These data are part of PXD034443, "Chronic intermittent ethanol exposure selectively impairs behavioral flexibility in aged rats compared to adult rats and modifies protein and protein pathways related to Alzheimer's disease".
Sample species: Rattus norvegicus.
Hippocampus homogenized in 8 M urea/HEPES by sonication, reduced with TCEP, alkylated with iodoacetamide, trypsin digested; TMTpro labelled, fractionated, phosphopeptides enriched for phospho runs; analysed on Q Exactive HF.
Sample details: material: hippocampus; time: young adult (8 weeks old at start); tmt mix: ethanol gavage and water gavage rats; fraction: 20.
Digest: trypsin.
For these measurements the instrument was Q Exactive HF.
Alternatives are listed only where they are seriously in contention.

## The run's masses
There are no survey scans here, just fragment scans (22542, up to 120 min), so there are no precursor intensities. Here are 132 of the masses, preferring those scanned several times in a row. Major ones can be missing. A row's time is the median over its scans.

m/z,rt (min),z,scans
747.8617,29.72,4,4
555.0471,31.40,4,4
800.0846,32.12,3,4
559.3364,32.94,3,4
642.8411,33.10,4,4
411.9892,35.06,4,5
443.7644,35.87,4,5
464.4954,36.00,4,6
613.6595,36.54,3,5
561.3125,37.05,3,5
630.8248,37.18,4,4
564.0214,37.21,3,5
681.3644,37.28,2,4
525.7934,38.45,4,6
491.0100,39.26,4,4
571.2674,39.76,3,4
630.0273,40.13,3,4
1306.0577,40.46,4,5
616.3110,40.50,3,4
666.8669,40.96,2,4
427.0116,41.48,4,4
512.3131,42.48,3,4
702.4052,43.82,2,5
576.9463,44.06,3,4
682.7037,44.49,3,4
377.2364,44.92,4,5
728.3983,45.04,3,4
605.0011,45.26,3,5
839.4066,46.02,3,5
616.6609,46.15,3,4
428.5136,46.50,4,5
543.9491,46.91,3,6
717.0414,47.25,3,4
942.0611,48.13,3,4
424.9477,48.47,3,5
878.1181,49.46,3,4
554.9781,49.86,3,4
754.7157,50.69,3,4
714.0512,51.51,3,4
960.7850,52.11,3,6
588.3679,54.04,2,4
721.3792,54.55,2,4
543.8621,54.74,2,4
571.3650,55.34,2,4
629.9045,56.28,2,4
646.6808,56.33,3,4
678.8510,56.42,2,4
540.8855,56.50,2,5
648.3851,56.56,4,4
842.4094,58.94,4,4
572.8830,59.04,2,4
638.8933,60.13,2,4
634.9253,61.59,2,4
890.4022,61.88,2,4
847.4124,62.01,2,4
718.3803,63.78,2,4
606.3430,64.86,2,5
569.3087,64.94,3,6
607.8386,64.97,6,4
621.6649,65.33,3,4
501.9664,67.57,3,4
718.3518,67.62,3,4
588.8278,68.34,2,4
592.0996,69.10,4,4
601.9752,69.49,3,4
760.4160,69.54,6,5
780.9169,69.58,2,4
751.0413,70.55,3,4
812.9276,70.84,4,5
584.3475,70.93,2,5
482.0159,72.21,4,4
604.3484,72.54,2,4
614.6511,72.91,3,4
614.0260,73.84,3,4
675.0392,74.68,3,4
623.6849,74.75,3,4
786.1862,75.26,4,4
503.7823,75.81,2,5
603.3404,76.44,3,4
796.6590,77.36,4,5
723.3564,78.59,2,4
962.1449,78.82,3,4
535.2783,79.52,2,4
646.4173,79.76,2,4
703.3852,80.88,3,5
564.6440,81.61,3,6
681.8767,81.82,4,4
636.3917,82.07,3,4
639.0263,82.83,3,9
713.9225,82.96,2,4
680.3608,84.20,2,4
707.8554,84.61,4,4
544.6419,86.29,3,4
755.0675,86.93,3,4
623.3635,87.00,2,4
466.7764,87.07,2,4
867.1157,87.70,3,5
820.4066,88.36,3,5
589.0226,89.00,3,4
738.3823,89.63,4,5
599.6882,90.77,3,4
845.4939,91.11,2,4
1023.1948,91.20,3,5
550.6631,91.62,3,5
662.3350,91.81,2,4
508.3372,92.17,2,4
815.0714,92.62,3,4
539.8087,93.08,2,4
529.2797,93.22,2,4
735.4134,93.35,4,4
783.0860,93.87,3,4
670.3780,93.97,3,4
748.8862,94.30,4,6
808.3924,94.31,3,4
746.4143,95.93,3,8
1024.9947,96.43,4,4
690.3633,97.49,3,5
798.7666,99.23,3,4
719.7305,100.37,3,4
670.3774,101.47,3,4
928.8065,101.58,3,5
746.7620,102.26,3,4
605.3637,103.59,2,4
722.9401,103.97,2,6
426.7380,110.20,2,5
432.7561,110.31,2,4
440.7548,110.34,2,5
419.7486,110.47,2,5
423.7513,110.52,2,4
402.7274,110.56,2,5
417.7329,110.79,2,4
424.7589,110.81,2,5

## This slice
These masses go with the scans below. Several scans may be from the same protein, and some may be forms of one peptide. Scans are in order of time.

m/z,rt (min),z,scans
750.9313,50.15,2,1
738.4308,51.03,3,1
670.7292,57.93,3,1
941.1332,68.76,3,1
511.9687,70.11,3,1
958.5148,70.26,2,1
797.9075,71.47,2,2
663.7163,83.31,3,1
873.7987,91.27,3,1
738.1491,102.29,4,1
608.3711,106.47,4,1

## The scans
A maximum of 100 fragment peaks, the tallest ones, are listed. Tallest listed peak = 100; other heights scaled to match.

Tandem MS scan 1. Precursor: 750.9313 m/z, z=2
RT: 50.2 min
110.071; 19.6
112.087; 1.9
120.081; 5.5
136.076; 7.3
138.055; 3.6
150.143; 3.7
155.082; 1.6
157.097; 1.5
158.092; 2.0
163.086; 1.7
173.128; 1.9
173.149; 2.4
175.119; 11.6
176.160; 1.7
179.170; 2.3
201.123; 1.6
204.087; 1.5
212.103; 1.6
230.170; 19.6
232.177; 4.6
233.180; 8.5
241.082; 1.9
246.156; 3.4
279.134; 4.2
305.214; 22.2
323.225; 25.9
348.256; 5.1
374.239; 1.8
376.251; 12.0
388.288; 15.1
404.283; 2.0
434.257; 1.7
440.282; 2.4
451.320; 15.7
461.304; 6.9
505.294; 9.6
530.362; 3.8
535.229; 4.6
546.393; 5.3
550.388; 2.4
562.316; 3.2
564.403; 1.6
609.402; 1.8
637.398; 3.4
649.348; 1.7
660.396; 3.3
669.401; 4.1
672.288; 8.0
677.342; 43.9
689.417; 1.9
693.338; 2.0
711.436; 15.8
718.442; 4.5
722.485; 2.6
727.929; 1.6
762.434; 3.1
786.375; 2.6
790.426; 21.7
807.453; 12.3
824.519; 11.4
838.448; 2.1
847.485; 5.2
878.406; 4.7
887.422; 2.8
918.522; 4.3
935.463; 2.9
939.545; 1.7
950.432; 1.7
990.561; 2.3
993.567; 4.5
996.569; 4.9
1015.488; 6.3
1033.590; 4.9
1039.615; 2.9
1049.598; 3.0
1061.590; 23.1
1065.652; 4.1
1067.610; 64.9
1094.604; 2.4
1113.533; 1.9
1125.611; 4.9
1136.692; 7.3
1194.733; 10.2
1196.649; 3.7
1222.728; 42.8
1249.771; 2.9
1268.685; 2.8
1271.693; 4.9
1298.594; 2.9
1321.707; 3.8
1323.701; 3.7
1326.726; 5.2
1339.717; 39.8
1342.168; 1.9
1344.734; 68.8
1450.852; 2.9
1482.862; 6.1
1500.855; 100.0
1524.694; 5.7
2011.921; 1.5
ID: [TMTpro]-AEGDIK[TMTpro]PY
Est. probability: 0.99
Interpreted peaks: prec = 1500.855, b4 = 677.342, b6 = 1222.728, cleaved tag = 305.214, b5 = 790.426, y3 = 711.436, b1 = 376.251, y4 = 824.519, a6 = 1194.733, b2 = 505.294, imm(Y) = 136.076, a1 = 348.256, y6 = 996.569, y7 = 1125.611, internal GDIK[TMTpro] = 718.442, y2 = 279.134, b7++ = 660.396, b3 = 562.316, a5 = 762.434, a4 = 649.348, y5 = 939.545

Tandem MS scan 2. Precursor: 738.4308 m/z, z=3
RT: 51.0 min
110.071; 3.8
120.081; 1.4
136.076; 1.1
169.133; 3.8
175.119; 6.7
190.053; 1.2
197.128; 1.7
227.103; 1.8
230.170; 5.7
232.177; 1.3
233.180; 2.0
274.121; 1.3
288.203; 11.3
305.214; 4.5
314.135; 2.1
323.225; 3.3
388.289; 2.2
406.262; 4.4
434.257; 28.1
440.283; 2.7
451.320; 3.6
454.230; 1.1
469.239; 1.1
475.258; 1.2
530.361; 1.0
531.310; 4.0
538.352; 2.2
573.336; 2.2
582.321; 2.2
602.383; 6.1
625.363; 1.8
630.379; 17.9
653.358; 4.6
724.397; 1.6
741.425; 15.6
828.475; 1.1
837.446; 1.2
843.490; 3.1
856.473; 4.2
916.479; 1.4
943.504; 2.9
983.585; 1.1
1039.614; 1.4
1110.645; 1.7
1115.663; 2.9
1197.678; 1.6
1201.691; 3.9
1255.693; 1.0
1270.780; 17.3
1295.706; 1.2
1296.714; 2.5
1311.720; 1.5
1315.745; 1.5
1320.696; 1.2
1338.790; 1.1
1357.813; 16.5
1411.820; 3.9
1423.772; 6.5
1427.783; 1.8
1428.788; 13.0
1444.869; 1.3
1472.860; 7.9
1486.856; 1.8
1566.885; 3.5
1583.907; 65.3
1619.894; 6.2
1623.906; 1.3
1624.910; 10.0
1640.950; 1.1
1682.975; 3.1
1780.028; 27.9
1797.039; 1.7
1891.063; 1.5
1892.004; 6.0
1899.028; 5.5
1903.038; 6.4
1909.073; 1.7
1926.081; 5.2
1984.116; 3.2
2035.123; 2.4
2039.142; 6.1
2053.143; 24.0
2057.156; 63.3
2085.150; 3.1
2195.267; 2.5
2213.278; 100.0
ID: [TMTpro]-EPVPESPK[TMTpro]PAGVEIR
Est. probability: 0.99
Interpreted peaks: prec = 2213.278, y12 = 1583.907, b1 = 434.257, y14 = 1780.028, b3 = 630.379, y9 = 1270.780, y10 = 1357.813, y7 = 741.425, y2 = 288.203, b8 = 1472.860, y1 = 175.119, a3 = 602.383, b13 = 1926.081, cleaved tag = 305.214, a1 = 406.262, b5 = 856.473, b2 = 531.310, internal PV-CO = 169.133, y12-NH3 = 1566.885, internal PESPK[TMTpro] = 843.490, y13 = 1682.975, b6 = 943.504, y5 = 573.336, internal PES = 314.135, y11 = 1486.856, internal PE = 227.103, b12 = 1797.039, internal PV = 197.128, y7-NH3 = 724.397, a8 = 1444.869, a5 = 828.475, b10 = 1640.950, internal PAGVE = 454.230, internal PK[TMTpro] = 530.361

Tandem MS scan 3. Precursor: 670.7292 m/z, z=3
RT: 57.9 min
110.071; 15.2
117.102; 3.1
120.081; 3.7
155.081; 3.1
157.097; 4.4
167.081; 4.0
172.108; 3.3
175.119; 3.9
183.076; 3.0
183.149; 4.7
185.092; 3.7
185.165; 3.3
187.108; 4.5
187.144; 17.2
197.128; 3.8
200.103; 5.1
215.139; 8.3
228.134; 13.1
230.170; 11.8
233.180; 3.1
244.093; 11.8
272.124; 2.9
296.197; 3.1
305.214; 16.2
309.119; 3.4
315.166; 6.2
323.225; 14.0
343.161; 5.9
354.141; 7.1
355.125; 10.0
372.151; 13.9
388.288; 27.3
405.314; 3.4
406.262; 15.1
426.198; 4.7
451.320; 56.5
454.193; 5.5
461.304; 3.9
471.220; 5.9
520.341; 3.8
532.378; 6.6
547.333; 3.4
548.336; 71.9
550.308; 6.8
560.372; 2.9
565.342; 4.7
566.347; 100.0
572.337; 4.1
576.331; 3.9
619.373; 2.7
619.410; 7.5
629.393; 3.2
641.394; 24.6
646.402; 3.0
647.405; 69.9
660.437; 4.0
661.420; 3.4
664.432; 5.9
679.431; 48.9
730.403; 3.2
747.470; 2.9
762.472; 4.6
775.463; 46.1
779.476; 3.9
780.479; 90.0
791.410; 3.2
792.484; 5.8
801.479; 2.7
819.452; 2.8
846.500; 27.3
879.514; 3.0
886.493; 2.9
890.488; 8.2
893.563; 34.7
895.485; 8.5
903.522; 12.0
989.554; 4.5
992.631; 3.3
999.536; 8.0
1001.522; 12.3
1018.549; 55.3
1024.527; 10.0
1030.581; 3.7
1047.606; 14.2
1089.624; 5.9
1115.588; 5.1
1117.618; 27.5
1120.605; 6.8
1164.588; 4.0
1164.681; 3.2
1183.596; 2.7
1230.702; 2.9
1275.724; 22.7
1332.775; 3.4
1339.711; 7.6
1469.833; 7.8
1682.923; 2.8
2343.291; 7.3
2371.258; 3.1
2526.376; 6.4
ID: DK[TMTpro]VQAGDVITIDK[TMTpro]
Est. probability: 0.99
Interpreted peaks: y2 = 566.347, y4 = 780.479, b2 = 548.336, b3 = 647.405, y1 = 451.320, b7 = 1018.549, y3 = 679.431, b4 = 775.463, y5 = 893.563, b8 = 1117.618, b5 = 846.500, internal IT-CO = 187.144, cleaved tag = 305.214, internal QAGD = 372.151, internal VQ = 228.134, b7-NH3 = 1001.522, b6 = 903.522, internal AGD = 244.093, internal IT = 215.139, a3 = 619.410, b8-H2O++ = 550.308, internal K[TMTpro]V = 532.378, a8 = 1089.624, internal AGDV = 343.161, internal QA = 200.103, y4-H2O = 762.472, internal K[TMTpro]VQ = 660.437, internal IT-H2O = 197.128, a2 = 520.341, y3-H2O = 661.420, y6 = 992.631, internal QA-CO = 172.108, b3-H2O = 629.393, y8 = 1164.681, b9 = 1230.702, a4 = 747.470, internal GDV = 272.124, b6-NH3 = 886.493

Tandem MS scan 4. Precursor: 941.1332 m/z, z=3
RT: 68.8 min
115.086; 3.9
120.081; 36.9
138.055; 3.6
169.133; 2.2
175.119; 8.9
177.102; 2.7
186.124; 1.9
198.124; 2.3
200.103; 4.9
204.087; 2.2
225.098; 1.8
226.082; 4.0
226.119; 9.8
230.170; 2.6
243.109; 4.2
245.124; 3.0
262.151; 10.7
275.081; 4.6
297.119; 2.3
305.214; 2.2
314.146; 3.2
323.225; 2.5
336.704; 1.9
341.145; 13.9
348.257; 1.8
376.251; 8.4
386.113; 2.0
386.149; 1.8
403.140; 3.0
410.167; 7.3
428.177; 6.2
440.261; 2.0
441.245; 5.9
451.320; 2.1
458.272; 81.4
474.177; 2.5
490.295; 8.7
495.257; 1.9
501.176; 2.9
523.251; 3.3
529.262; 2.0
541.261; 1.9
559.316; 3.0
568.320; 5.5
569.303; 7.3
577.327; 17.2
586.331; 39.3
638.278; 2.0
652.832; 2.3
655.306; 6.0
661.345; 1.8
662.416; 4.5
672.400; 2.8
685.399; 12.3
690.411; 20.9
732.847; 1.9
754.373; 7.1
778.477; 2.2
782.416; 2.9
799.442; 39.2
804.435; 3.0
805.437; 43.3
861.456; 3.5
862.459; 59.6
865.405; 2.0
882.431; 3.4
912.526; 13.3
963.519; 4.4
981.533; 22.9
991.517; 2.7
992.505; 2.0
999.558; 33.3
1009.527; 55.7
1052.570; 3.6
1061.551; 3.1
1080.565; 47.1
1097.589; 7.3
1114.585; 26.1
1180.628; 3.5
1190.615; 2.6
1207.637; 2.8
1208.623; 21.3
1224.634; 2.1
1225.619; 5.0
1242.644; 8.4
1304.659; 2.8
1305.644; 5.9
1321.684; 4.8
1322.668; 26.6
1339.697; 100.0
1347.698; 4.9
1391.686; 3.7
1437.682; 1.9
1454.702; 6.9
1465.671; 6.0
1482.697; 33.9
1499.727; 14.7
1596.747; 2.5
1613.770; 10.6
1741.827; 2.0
ID: [TMTpro]-ANSLDGFAQNC[Carbamidomethyl]PQDSINVQPVSR
Est. probability: 0.99
Interpreted peaks: y12 = 1339.697, y4 = 458.272, b6 = 862.459, b7 = 1009.527, b8 = 1080.565, b5 = 805.437, y5 = 586.331, y7 = 799.442, imm(F) = 120.081, b11 = 1482.697, y9 = 999.558, b10 = 1322.668, y10 = 1114.585, a7 = 981.533, b9 = 1208.623, b4 = 690.411, b3 = 577.327, y13 = 1499.727, internal PQD = 341.145, y8 = 912.526, y6 = 685.399, y2 = 262.151, y14 = 1613.770, internal PQ = 226.119, y1 = 175.119, b2 = 490.295, b1 = 376.251, y11 = 1242.644, y5-NH3 = 569.303, a11 = 1454.702, internal PQDS = 428.177, internal PQDSIN = 655.306, b11-NH3 = 1465.671, b10-NH3 = 1305.644, y4-NH3 = 441.245, y5-H2O = 568.320, y11-NH3 = 1225.619, internal AQ = 200.103, y12-H2O = 1321.684, internal NC[Carbamidomethyl] = 275.081, a4 = 662.416, internal QN = 243.109, a8 = 1052.570, a9 = 1180.628, internal AQN = 314.146, y2-NH3 = 245.124, internal QNC[Carbamidomethyl] = 403.140, b3-H2O = 559.316, internal C[Carbamidomethyl]PQD = 501.176, y7-NH3 = 782.416, b4-H2O = 672.400, b10-H2O = 1304.659, b7-H2O = 991.517, b9-H2O = 1190.615, y14-NH3 = 1596.747, internal AQNC[Carbamidomethyl] = 474.177, internal PQ-CO = 198.124, cleaved tag = 305.214, y11-H2O = 1224.634, y15 = 1741.827, y4-H2O = 440.261, b7-NH3 = 992.505, internal PQDSI = 541.261, y12-H2O++ = 661.345, internal C[Carbamidomethyl]PQ = 386.149, a1 = 348.257

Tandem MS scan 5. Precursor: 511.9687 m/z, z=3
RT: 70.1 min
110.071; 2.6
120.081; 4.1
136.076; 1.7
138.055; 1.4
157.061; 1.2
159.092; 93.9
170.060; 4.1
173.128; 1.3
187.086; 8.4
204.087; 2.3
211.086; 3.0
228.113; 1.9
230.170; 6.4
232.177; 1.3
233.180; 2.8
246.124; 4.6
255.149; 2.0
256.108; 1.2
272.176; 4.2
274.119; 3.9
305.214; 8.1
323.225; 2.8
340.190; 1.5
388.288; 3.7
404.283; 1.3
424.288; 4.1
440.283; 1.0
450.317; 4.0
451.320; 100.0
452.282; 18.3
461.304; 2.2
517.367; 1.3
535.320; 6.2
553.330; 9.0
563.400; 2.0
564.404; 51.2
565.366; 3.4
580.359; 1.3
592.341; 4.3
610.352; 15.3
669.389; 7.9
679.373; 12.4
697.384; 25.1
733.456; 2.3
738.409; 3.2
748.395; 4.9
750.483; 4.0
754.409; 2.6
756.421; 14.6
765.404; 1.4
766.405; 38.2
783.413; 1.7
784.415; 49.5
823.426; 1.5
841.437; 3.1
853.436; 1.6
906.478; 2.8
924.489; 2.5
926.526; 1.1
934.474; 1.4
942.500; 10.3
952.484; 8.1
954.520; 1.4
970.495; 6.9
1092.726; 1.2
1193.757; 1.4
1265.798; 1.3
ID: [TMTpro]-FTGSSWIK[TMTpro]
Est. probability: 0.99
Interpreted peaks: y1 = 451.320, imm(W) = 159.092, y2 = 564.404, b5 = 784.415, b5-H2O = 766.405, b4 = 697.384, b1 = 452.282, b3 = 610.352, a5 = 756.421, b4-H2O = 679.373, a6 = 942.500, b2 = 553.330, b6-H2O = 952.484, cleaved tag = 305.214, a4 = 669.389, b6 = 970.495, b2-H2O = 535.320, internal SW-CO = 246.124, b3-H2O = 592.341, a1 = 424.288, imm(F) = 120.081, y3 = 750.483, internal SW = 274.119, y3-NH3 = 733.456, internal SW-H2O = 256.108

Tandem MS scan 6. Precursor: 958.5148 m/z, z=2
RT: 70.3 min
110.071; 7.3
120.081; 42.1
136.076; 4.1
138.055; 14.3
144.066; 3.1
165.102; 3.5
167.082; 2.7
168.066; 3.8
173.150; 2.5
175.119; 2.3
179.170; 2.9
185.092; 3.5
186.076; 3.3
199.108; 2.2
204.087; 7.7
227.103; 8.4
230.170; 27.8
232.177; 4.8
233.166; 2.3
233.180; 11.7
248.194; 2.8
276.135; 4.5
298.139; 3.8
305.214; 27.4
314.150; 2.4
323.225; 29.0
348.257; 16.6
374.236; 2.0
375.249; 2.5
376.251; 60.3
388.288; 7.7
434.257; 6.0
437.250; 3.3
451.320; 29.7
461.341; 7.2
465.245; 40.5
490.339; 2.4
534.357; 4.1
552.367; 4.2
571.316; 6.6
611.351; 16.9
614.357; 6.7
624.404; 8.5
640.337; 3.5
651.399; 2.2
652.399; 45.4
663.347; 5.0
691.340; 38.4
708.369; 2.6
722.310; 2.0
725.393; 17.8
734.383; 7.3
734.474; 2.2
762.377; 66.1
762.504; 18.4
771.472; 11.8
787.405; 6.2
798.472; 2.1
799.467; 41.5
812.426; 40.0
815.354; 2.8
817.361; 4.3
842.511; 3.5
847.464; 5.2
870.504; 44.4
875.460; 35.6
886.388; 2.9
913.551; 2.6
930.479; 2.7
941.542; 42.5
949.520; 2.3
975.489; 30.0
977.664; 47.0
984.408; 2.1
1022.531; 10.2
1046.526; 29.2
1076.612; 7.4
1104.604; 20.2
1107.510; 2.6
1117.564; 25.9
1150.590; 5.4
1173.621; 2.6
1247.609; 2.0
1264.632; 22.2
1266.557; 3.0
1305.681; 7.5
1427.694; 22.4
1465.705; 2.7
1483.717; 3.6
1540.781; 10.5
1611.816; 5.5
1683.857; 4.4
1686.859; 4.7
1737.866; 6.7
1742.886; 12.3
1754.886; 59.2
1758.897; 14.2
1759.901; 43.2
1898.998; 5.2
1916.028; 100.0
ID: [TMTpro]-AIYFAAYSNC[Carbamidomethyl]K[TMTpro]
Est. probability: 0.99
Interpreted peaks: prec = 1916.028, y10-NH3++ = 762.377, b1 = 376.251, b3 = 652.399, b5 = 870.504, b6 = 941.542, imm(F) = 120.081, b4 = 799.467, y4 = 812.426, y5 = 975.489, y1 = 451.320, y6 = 1046.526, cleaved tag = 305.214, y7 = 1117.564, y9 = 1427.694, y8 = 1264.632, b7 = 1104.604, y3 = 725.393, y2 = 611.351, a1 = 348.257, a4 = 771.472, y10 = 1540.781, a3 = 624.404, b9 = 1305.681, a7 = 1076.612, a2 = 461.341, imm(Y) = 136.076, a5 = 842.511, b10 = 1465.705, b8-H2O = 1173.621, a6 = 913.551, y3-NH3 = 708.369, y8-NH3 = 1247.609

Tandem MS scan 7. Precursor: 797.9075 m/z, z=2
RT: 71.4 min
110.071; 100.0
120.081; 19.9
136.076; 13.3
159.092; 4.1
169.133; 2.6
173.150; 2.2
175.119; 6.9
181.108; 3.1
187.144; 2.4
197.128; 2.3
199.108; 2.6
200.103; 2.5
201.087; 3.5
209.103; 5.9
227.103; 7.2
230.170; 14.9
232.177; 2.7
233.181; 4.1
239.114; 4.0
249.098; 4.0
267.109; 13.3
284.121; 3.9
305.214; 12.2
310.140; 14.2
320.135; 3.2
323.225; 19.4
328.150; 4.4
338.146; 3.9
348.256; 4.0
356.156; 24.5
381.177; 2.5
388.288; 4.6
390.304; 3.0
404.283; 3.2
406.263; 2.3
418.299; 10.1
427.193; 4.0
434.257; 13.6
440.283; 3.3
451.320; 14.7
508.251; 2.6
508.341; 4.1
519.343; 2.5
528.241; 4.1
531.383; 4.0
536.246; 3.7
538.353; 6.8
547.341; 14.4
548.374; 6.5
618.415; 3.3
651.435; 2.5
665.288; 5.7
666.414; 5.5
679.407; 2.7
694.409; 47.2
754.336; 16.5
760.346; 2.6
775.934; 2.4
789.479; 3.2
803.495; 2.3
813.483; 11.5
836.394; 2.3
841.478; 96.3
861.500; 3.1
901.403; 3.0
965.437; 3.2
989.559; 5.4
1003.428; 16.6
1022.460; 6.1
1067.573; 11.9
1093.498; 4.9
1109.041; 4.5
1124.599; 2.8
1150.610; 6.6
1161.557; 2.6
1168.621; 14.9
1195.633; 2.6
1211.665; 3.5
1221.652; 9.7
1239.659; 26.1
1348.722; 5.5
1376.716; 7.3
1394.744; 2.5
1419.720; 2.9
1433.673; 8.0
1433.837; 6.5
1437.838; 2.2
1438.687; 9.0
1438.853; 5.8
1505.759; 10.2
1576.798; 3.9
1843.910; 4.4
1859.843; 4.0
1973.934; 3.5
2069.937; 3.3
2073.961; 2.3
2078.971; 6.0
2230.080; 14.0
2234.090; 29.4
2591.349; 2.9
ID: [TMTpro]-ELFFPETAHEA
Est. probability: 0.99
Interpreted peaks: imm(H) = 110.071, b4 = 841.478, b3 = 694.409, b8 = 1239.659, y3 = 356.156, imm(F) = 120.081, y7 = 754.336, b7 = 1168.621, b2 = 547.341, internal PET-H2O = 310.140, b1 = 434.257, internal HE = 267.109, cleaved tag = 305.214, b6 = 1067.573, a4 = 813.483, b10 = 1505.759, b8-H2O = 1221.652, b9 = 1376.716, internal PE = 227.103, b7-H2O = 1150.610, internal AH = 209.103, internal PETAHE = 665.288, a3 = 666.414, a9 = 1348.722, internal PET = 328.150, y5 = 528.241, internal HE-H2O = 249.098, internal HE-CO = 239.114, y4 = 427.193, y3-H2O = 338.146, internal PETAH = 536.246, a8 = 1211.665, y2-H2O = 201.087, internal AH-CO = 181.108, y8 = 901.403, internal PE-CO = 199.108, y10 = 1161.557, a2 = 519.343, a1 = 406.263

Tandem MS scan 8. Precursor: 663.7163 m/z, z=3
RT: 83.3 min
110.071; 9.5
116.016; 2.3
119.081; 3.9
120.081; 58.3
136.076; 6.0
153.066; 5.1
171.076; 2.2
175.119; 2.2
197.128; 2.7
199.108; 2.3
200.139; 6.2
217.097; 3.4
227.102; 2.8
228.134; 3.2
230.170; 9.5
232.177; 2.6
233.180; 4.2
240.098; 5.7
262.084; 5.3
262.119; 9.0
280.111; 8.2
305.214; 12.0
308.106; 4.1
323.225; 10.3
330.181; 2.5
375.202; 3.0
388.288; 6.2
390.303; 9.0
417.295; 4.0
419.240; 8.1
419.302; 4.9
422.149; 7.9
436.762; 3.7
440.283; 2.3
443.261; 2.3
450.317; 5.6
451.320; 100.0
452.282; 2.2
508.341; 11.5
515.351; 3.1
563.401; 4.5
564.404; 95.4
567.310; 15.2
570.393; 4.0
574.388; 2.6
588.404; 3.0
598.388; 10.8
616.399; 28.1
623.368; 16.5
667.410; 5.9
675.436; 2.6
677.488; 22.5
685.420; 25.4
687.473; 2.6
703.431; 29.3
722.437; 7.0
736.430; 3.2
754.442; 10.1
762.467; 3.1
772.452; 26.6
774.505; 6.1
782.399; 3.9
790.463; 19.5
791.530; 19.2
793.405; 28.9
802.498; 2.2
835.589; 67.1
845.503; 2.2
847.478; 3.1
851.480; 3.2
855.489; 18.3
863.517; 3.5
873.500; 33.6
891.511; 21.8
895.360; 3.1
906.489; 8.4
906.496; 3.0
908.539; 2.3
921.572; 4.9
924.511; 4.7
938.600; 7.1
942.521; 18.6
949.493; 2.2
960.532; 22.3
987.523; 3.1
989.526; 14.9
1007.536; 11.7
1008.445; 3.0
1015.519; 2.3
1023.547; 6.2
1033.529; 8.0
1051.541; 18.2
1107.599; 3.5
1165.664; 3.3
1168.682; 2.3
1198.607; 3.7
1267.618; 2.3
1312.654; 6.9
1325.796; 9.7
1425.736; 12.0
ID: [TMTpro]-LPTSSTC[Carbamidomethyl]FNLLK[TMTpro]
Est. probability: 0.99
Interpreted peaks: y1 = 451.320, y2 = 564.404, imm(F) = 120.081, b6-H2O = 873.500, b4 = 703.431, b3 = 616.399, b5-H2O = 772.452, b4-H2O = 685.420, y3 = 677.488, b6 = 891.511, b5 = 790.463, y4 = 791.530, b7 = 1051.541, b10 = 1425.736, cleaved tag = 305.214, b3-H2O = 598.388, internal FN = 262.119, a1 = 390.303, internal C[Carbamidomethyl]F-CO = 280.111, b7-H2O = 1033.529, internal C[Carbamidomethyl]FN = 422.149, y5 = 938.600, b9 = 1312.654, internal NL-CO = 200.139, a7 = 1023.547, y4-NH3 = 774.505, internal TC[Carbamidomethyl] = 262.084, y5-NH3 = 921.572, internal C[Carbamidomethyl]F = 308.106, b8 = 1198.607, a6 = 863.517, internal NL = 228.134, b2 = 515.351, a5 = 762.467, internal FNL = 375.202, a3 = 588.404, a4 = 675.436, internal PT = 199.108
Probable co-eluting peptide: [TMTpro]-DFPELTMEVDGK[TMTpro], 3+, precursor 663.69. Ions: y2 = 508.341, b2 = 567.310, y3 = 623.368, y4 = 722.437, b4 = 793.405, y5 = 851.480, b5 = 906.489, b6 = 1007.536, b8 = 1267.618

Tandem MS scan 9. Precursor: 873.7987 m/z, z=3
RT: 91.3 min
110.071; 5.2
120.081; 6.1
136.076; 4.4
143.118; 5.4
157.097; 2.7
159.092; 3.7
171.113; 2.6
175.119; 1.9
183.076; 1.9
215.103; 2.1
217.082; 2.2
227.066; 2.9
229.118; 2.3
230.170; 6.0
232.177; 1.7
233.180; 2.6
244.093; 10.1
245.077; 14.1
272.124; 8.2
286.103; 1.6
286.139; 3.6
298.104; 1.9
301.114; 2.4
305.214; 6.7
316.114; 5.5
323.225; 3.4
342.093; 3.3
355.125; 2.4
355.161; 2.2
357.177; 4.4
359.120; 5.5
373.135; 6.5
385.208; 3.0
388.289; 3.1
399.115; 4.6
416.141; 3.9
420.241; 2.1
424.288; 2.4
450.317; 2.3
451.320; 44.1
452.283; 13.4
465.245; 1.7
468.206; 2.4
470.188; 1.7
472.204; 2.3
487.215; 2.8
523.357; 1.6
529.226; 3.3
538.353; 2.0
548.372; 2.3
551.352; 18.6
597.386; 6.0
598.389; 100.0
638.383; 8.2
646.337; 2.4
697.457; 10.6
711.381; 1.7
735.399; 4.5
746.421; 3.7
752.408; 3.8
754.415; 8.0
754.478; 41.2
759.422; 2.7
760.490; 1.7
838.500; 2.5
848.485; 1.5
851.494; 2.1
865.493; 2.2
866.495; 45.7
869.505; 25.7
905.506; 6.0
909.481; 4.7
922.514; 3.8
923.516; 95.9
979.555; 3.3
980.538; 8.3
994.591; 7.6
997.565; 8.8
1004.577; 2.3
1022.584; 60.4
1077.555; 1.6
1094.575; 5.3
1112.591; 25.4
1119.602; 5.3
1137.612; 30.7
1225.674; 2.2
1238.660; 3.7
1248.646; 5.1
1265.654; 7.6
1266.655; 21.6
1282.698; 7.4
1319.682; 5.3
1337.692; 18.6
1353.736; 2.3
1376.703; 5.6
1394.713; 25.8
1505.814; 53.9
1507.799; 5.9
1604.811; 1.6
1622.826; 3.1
ID: [TMTpro]-FVSDLGVDEAGIDQDGVFK[TMTpro]
Est. probability: 0.99
Interpreted peaks: y2 = 598.389, b6 = 923.516, b7 = 1022.584, b5 = 866.495, y1 = 451.320, y4 = 754.478, b8 = 1137.612, b11 = 1394.713, y5 = 869.505, y7 = 1112.591, b9 = 1266.655, b2 = 551.352, b10 = 1337.692, internal DE = 245.077, b1 = 452.283, y3 = 697.457, internal DQ = 244.093, y6 = 997.565, y6-NH3 = 980.538, b3 = 638.383, internal GVD = 272.124, a7 = 994.591, y9 = 1282.698, cleaved tag = 305.214, internal DEAG = 373.135, imm(F) = 120.081, b6-H2O = 905.506, b12 = 1507.799, b11-H2O = 1376.703, internal DQD = 359.120, internal DEA = 316.114, internal LG-CO = 143.118, b10-H2O = 1319.682, b8-H2O = 1119.602, y7-H2O = 1094.575, b9-H2O = 1248.646, b4-H2O = 735.399, internal IDQ = 357.177, internal DQDG = 416.141, a9 = 1238.660, internal DLG = 286.139, y6-H2O = 979.555, b13 = 1622.826, internal DLGV = 385.208, internal DE-H2O = 227.066, internal GV = 157.097, internal LG = 171.113, a5 = 838.500, internal QDG = 301.114, a1 = 424.288, internal IDQD = 472.204, internal DL = 229.118, y10 = 1353.736, b7-H2O = 1004.577, internal DE-CO = 217.082, y8 = 1225.674, y5-H2O = 851.494, internal VD = 215.103, internal DEA-H2O = 298.104, b13-H2O = 1604.811, a2 = 523.357, b5-H2O = 848.485

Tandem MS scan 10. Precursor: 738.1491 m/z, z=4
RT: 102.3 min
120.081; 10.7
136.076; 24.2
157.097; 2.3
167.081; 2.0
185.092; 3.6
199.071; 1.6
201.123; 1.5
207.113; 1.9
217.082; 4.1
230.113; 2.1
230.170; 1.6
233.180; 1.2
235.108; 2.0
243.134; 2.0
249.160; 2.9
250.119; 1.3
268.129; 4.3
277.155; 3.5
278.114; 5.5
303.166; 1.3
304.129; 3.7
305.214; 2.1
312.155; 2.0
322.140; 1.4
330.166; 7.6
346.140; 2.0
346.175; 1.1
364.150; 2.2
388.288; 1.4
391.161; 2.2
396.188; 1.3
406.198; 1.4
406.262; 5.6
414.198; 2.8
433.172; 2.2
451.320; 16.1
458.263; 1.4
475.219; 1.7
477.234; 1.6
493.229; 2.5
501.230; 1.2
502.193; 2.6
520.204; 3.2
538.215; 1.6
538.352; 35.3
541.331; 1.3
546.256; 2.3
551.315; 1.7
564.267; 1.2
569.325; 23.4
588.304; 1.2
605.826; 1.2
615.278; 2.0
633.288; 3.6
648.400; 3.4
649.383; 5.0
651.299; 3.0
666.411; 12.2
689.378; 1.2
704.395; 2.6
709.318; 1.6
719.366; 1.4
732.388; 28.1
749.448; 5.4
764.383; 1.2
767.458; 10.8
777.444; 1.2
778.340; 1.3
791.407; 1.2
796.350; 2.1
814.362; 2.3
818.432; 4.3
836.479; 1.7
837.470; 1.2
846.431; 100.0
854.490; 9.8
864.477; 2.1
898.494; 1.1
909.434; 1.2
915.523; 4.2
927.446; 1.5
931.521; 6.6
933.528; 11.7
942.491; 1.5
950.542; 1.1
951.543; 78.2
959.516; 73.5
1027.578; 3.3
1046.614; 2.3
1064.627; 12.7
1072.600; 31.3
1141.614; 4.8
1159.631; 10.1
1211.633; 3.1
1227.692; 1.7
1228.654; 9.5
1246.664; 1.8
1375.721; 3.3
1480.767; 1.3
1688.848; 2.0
ID: [TMTpro]-TYYNLISSFSELYLPSTQSK[TMTpro]
Est. probability: 0.99
Interpreted peaks: b4 = 846.431, y6 = 951.543, b5 = 959.516, y2 = 538.352, b6 = 1072.600, b3 = 732.388, imm(Y) = 136.076, b2 = 569.325, y1 = 451.320, y7 = 1064.627, y3 = 666.411, y6-H2O = 933.528, y4 = 767.458, imm(F) = 120.081, b7 = 1159.631, y5 = 854.490, b8-H2O = 1228.654, internal SEL = 330.166, a5 = 931.521, b1 = 406.262, internal YN = 278.114, y4-H2O = 749.448, y3-NH3 = 649.383, b7-H2O = 1141.614, a4 = 818.432, internal SE = 217.082, internal SSF-H2O = 304.129, internal PS = 185.092, internal LY = 277.155, y3-H2O = 648.400, b9-H2O = 1375.721, internal LY-CO = 249.160, internal PSTQ = 414.198, a3 = 704.395, internal SELY = 493.229, y7-H2O = 1046.614, internal PS-CO = 157.097, internal FSE = 364.150, internal TQ = 230.113, cleaved tag = 305.214, internal PS-H2O = 167.081, internal FSE-H2O = 346.140, internal SEL-H2O = 312.155, internal EL = 243.134, internal SF = 235.108, internal SF-CO = 207.113, b8 = 1246.664, y8 = 1227.692, b2-H2O = 551.315, y5-H2O = 836.479, internal SE-H2O = 199.071, internal FSEL = 477.234, internal IS = 201.123, b5-NH3 = 942.491, internal ELY = 406.198, internal SSF = 322.140, internal YN-CO = 250.119, a2 = 541.331, b10 = 1480.767, y5-NH3 = 837.470, internal PSTQS = 501.230

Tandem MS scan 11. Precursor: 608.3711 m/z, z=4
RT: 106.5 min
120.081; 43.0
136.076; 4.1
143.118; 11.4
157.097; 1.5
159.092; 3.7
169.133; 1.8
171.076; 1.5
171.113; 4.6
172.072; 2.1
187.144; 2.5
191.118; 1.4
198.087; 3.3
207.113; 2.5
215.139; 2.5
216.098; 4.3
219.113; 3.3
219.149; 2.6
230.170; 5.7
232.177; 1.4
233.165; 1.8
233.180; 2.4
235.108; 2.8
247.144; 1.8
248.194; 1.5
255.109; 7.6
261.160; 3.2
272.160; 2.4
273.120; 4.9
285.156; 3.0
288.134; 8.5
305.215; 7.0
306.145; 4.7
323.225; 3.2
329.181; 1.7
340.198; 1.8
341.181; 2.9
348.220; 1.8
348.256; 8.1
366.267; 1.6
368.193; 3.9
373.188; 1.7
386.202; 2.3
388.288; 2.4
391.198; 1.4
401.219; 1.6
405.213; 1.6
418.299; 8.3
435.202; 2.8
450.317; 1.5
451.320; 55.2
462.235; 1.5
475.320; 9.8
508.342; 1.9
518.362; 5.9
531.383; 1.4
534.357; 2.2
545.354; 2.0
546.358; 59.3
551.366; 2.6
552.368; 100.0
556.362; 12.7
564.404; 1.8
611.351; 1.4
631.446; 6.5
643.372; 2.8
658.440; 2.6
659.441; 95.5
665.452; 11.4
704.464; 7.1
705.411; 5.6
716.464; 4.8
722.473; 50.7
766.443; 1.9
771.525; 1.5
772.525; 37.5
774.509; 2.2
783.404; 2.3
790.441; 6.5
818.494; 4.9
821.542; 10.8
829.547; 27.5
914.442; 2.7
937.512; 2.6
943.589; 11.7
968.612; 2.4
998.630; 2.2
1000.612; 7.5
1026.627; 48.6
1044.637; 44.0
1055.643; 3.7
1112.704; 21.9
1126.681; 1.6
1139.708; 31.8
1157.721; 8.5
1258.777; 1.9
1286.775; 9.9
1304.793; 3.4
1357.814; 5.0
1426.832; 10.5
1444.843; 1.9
ID: [TMTpro]-LGAILGNTIFASFVGITK[TMTpro]
Est. probability: 0.99
Interpreted peaks: y2 = 552.368, b4 = 659.441, b3 = 546.358, y1 = 451.320, y4 = 722.473, b8-H2O = 1026.627, b8 = 1044.637, imm(F) = 120.081, b5 = 772.525, b9-H2O = 1139.708, b6 = 829.547, b7 = 943.589, internal LG-CO = 143.118, y3 = 665.452, y5 = 821.542, b10-H2O = 1286.775, b2 = 475.320, b9 = 1157.721, internal FAS-H2O = 288.134, b1 = 418.299, internal GNT-H2O = 255.109, y4-H2O = 704.464, cleaved tag = 305.215, a4 = 631.446, a3 = 518.362, b11-H2O = 1357.814, internal GNT = 273.120, internal FAS = 306.145, internal LG = 171.113, internal NT = 216.098, y7 = 1055.643, b10 = 1304.793, internal FA = 219.113, internal NT-H2O = 198.087, internal IF = 261.160, internal LGN = 285.156, internal SF = 235.108, internal FV-CO = 219.149, internal TI = 215.139, internal SF-CO = 207.113, internal TI-CO = 187.144, internal GIT = 272.160, y6 = 968.612, internal LGNT = 386.202, y2-H2O = 534.357, internal GN = 172.072, b12-H2O = 1444.843, internal IF-CO = 233.165, internal FV = 247.144, internal NTI = 329.181, internal ASFV = 405.213, y8 = 1126.681, internal VG = 157.097, internal FA-CO = 191.118, internal SFVG = 391.198

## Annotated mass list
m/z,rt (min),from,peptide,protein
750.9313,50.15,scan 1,[TMTpro]-AEGDIK[TMTpro]PY,Atat1
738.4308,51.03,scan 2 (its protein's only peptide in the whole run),[TMTpro]-EPVPESPK[TMTpro]PAGVEIR,Dpysl3 (or a close relative) (rests on one peptide)
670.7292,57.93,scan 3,DK[TMTpro]VQAGDVITIDK[TMTpro],Ruvbl2
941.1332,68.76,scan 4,[TMTpro]-ANSLDGFAQNC[Carbamidomethyl]PQDSINVQPVSR,Sphkap
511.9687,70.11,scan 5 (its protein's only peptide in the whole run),[TMTpro]-FTGSSWIK[TMTpro],Nell2 (rests on one peptide)
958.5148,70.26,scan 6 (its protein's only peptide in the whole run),[TMTpro]-AIYFAAYSNC[Carbamidomethyl]K[TMTpro],Slc25a36 (rests on one peptide)
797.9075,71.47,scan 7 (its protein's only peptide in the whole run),[TMTpro]-ELFFPETAHEA,Pmm1 (rests on one peptide)
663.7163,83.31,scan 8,[TMTpro]-LPTSSTC[Carbamidomethyl]FNLLK[TMTpro],Ube3b
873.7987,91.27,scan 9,[TMTpro]-FVSDLGVDEAGIDQDGVFK[TMTpro],Ube3b
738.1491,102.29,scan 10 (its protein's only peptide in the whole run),[TMTpro]-TYYNLISSFSELYLPSTQSK[TMTpro],Enoph1 (rests on one peptide)
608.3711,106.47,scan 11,[TMTpro]-LGAILGNTIFASFVGITK[TMTpro],Sv2b

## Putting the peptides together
- Scans 8 and 9: 2 peptides of Ubiquitin-protein ligase E3B (Ube3b, A6J202). These scans cover residues 716-734 and 1032-1043 of its 1070 residues.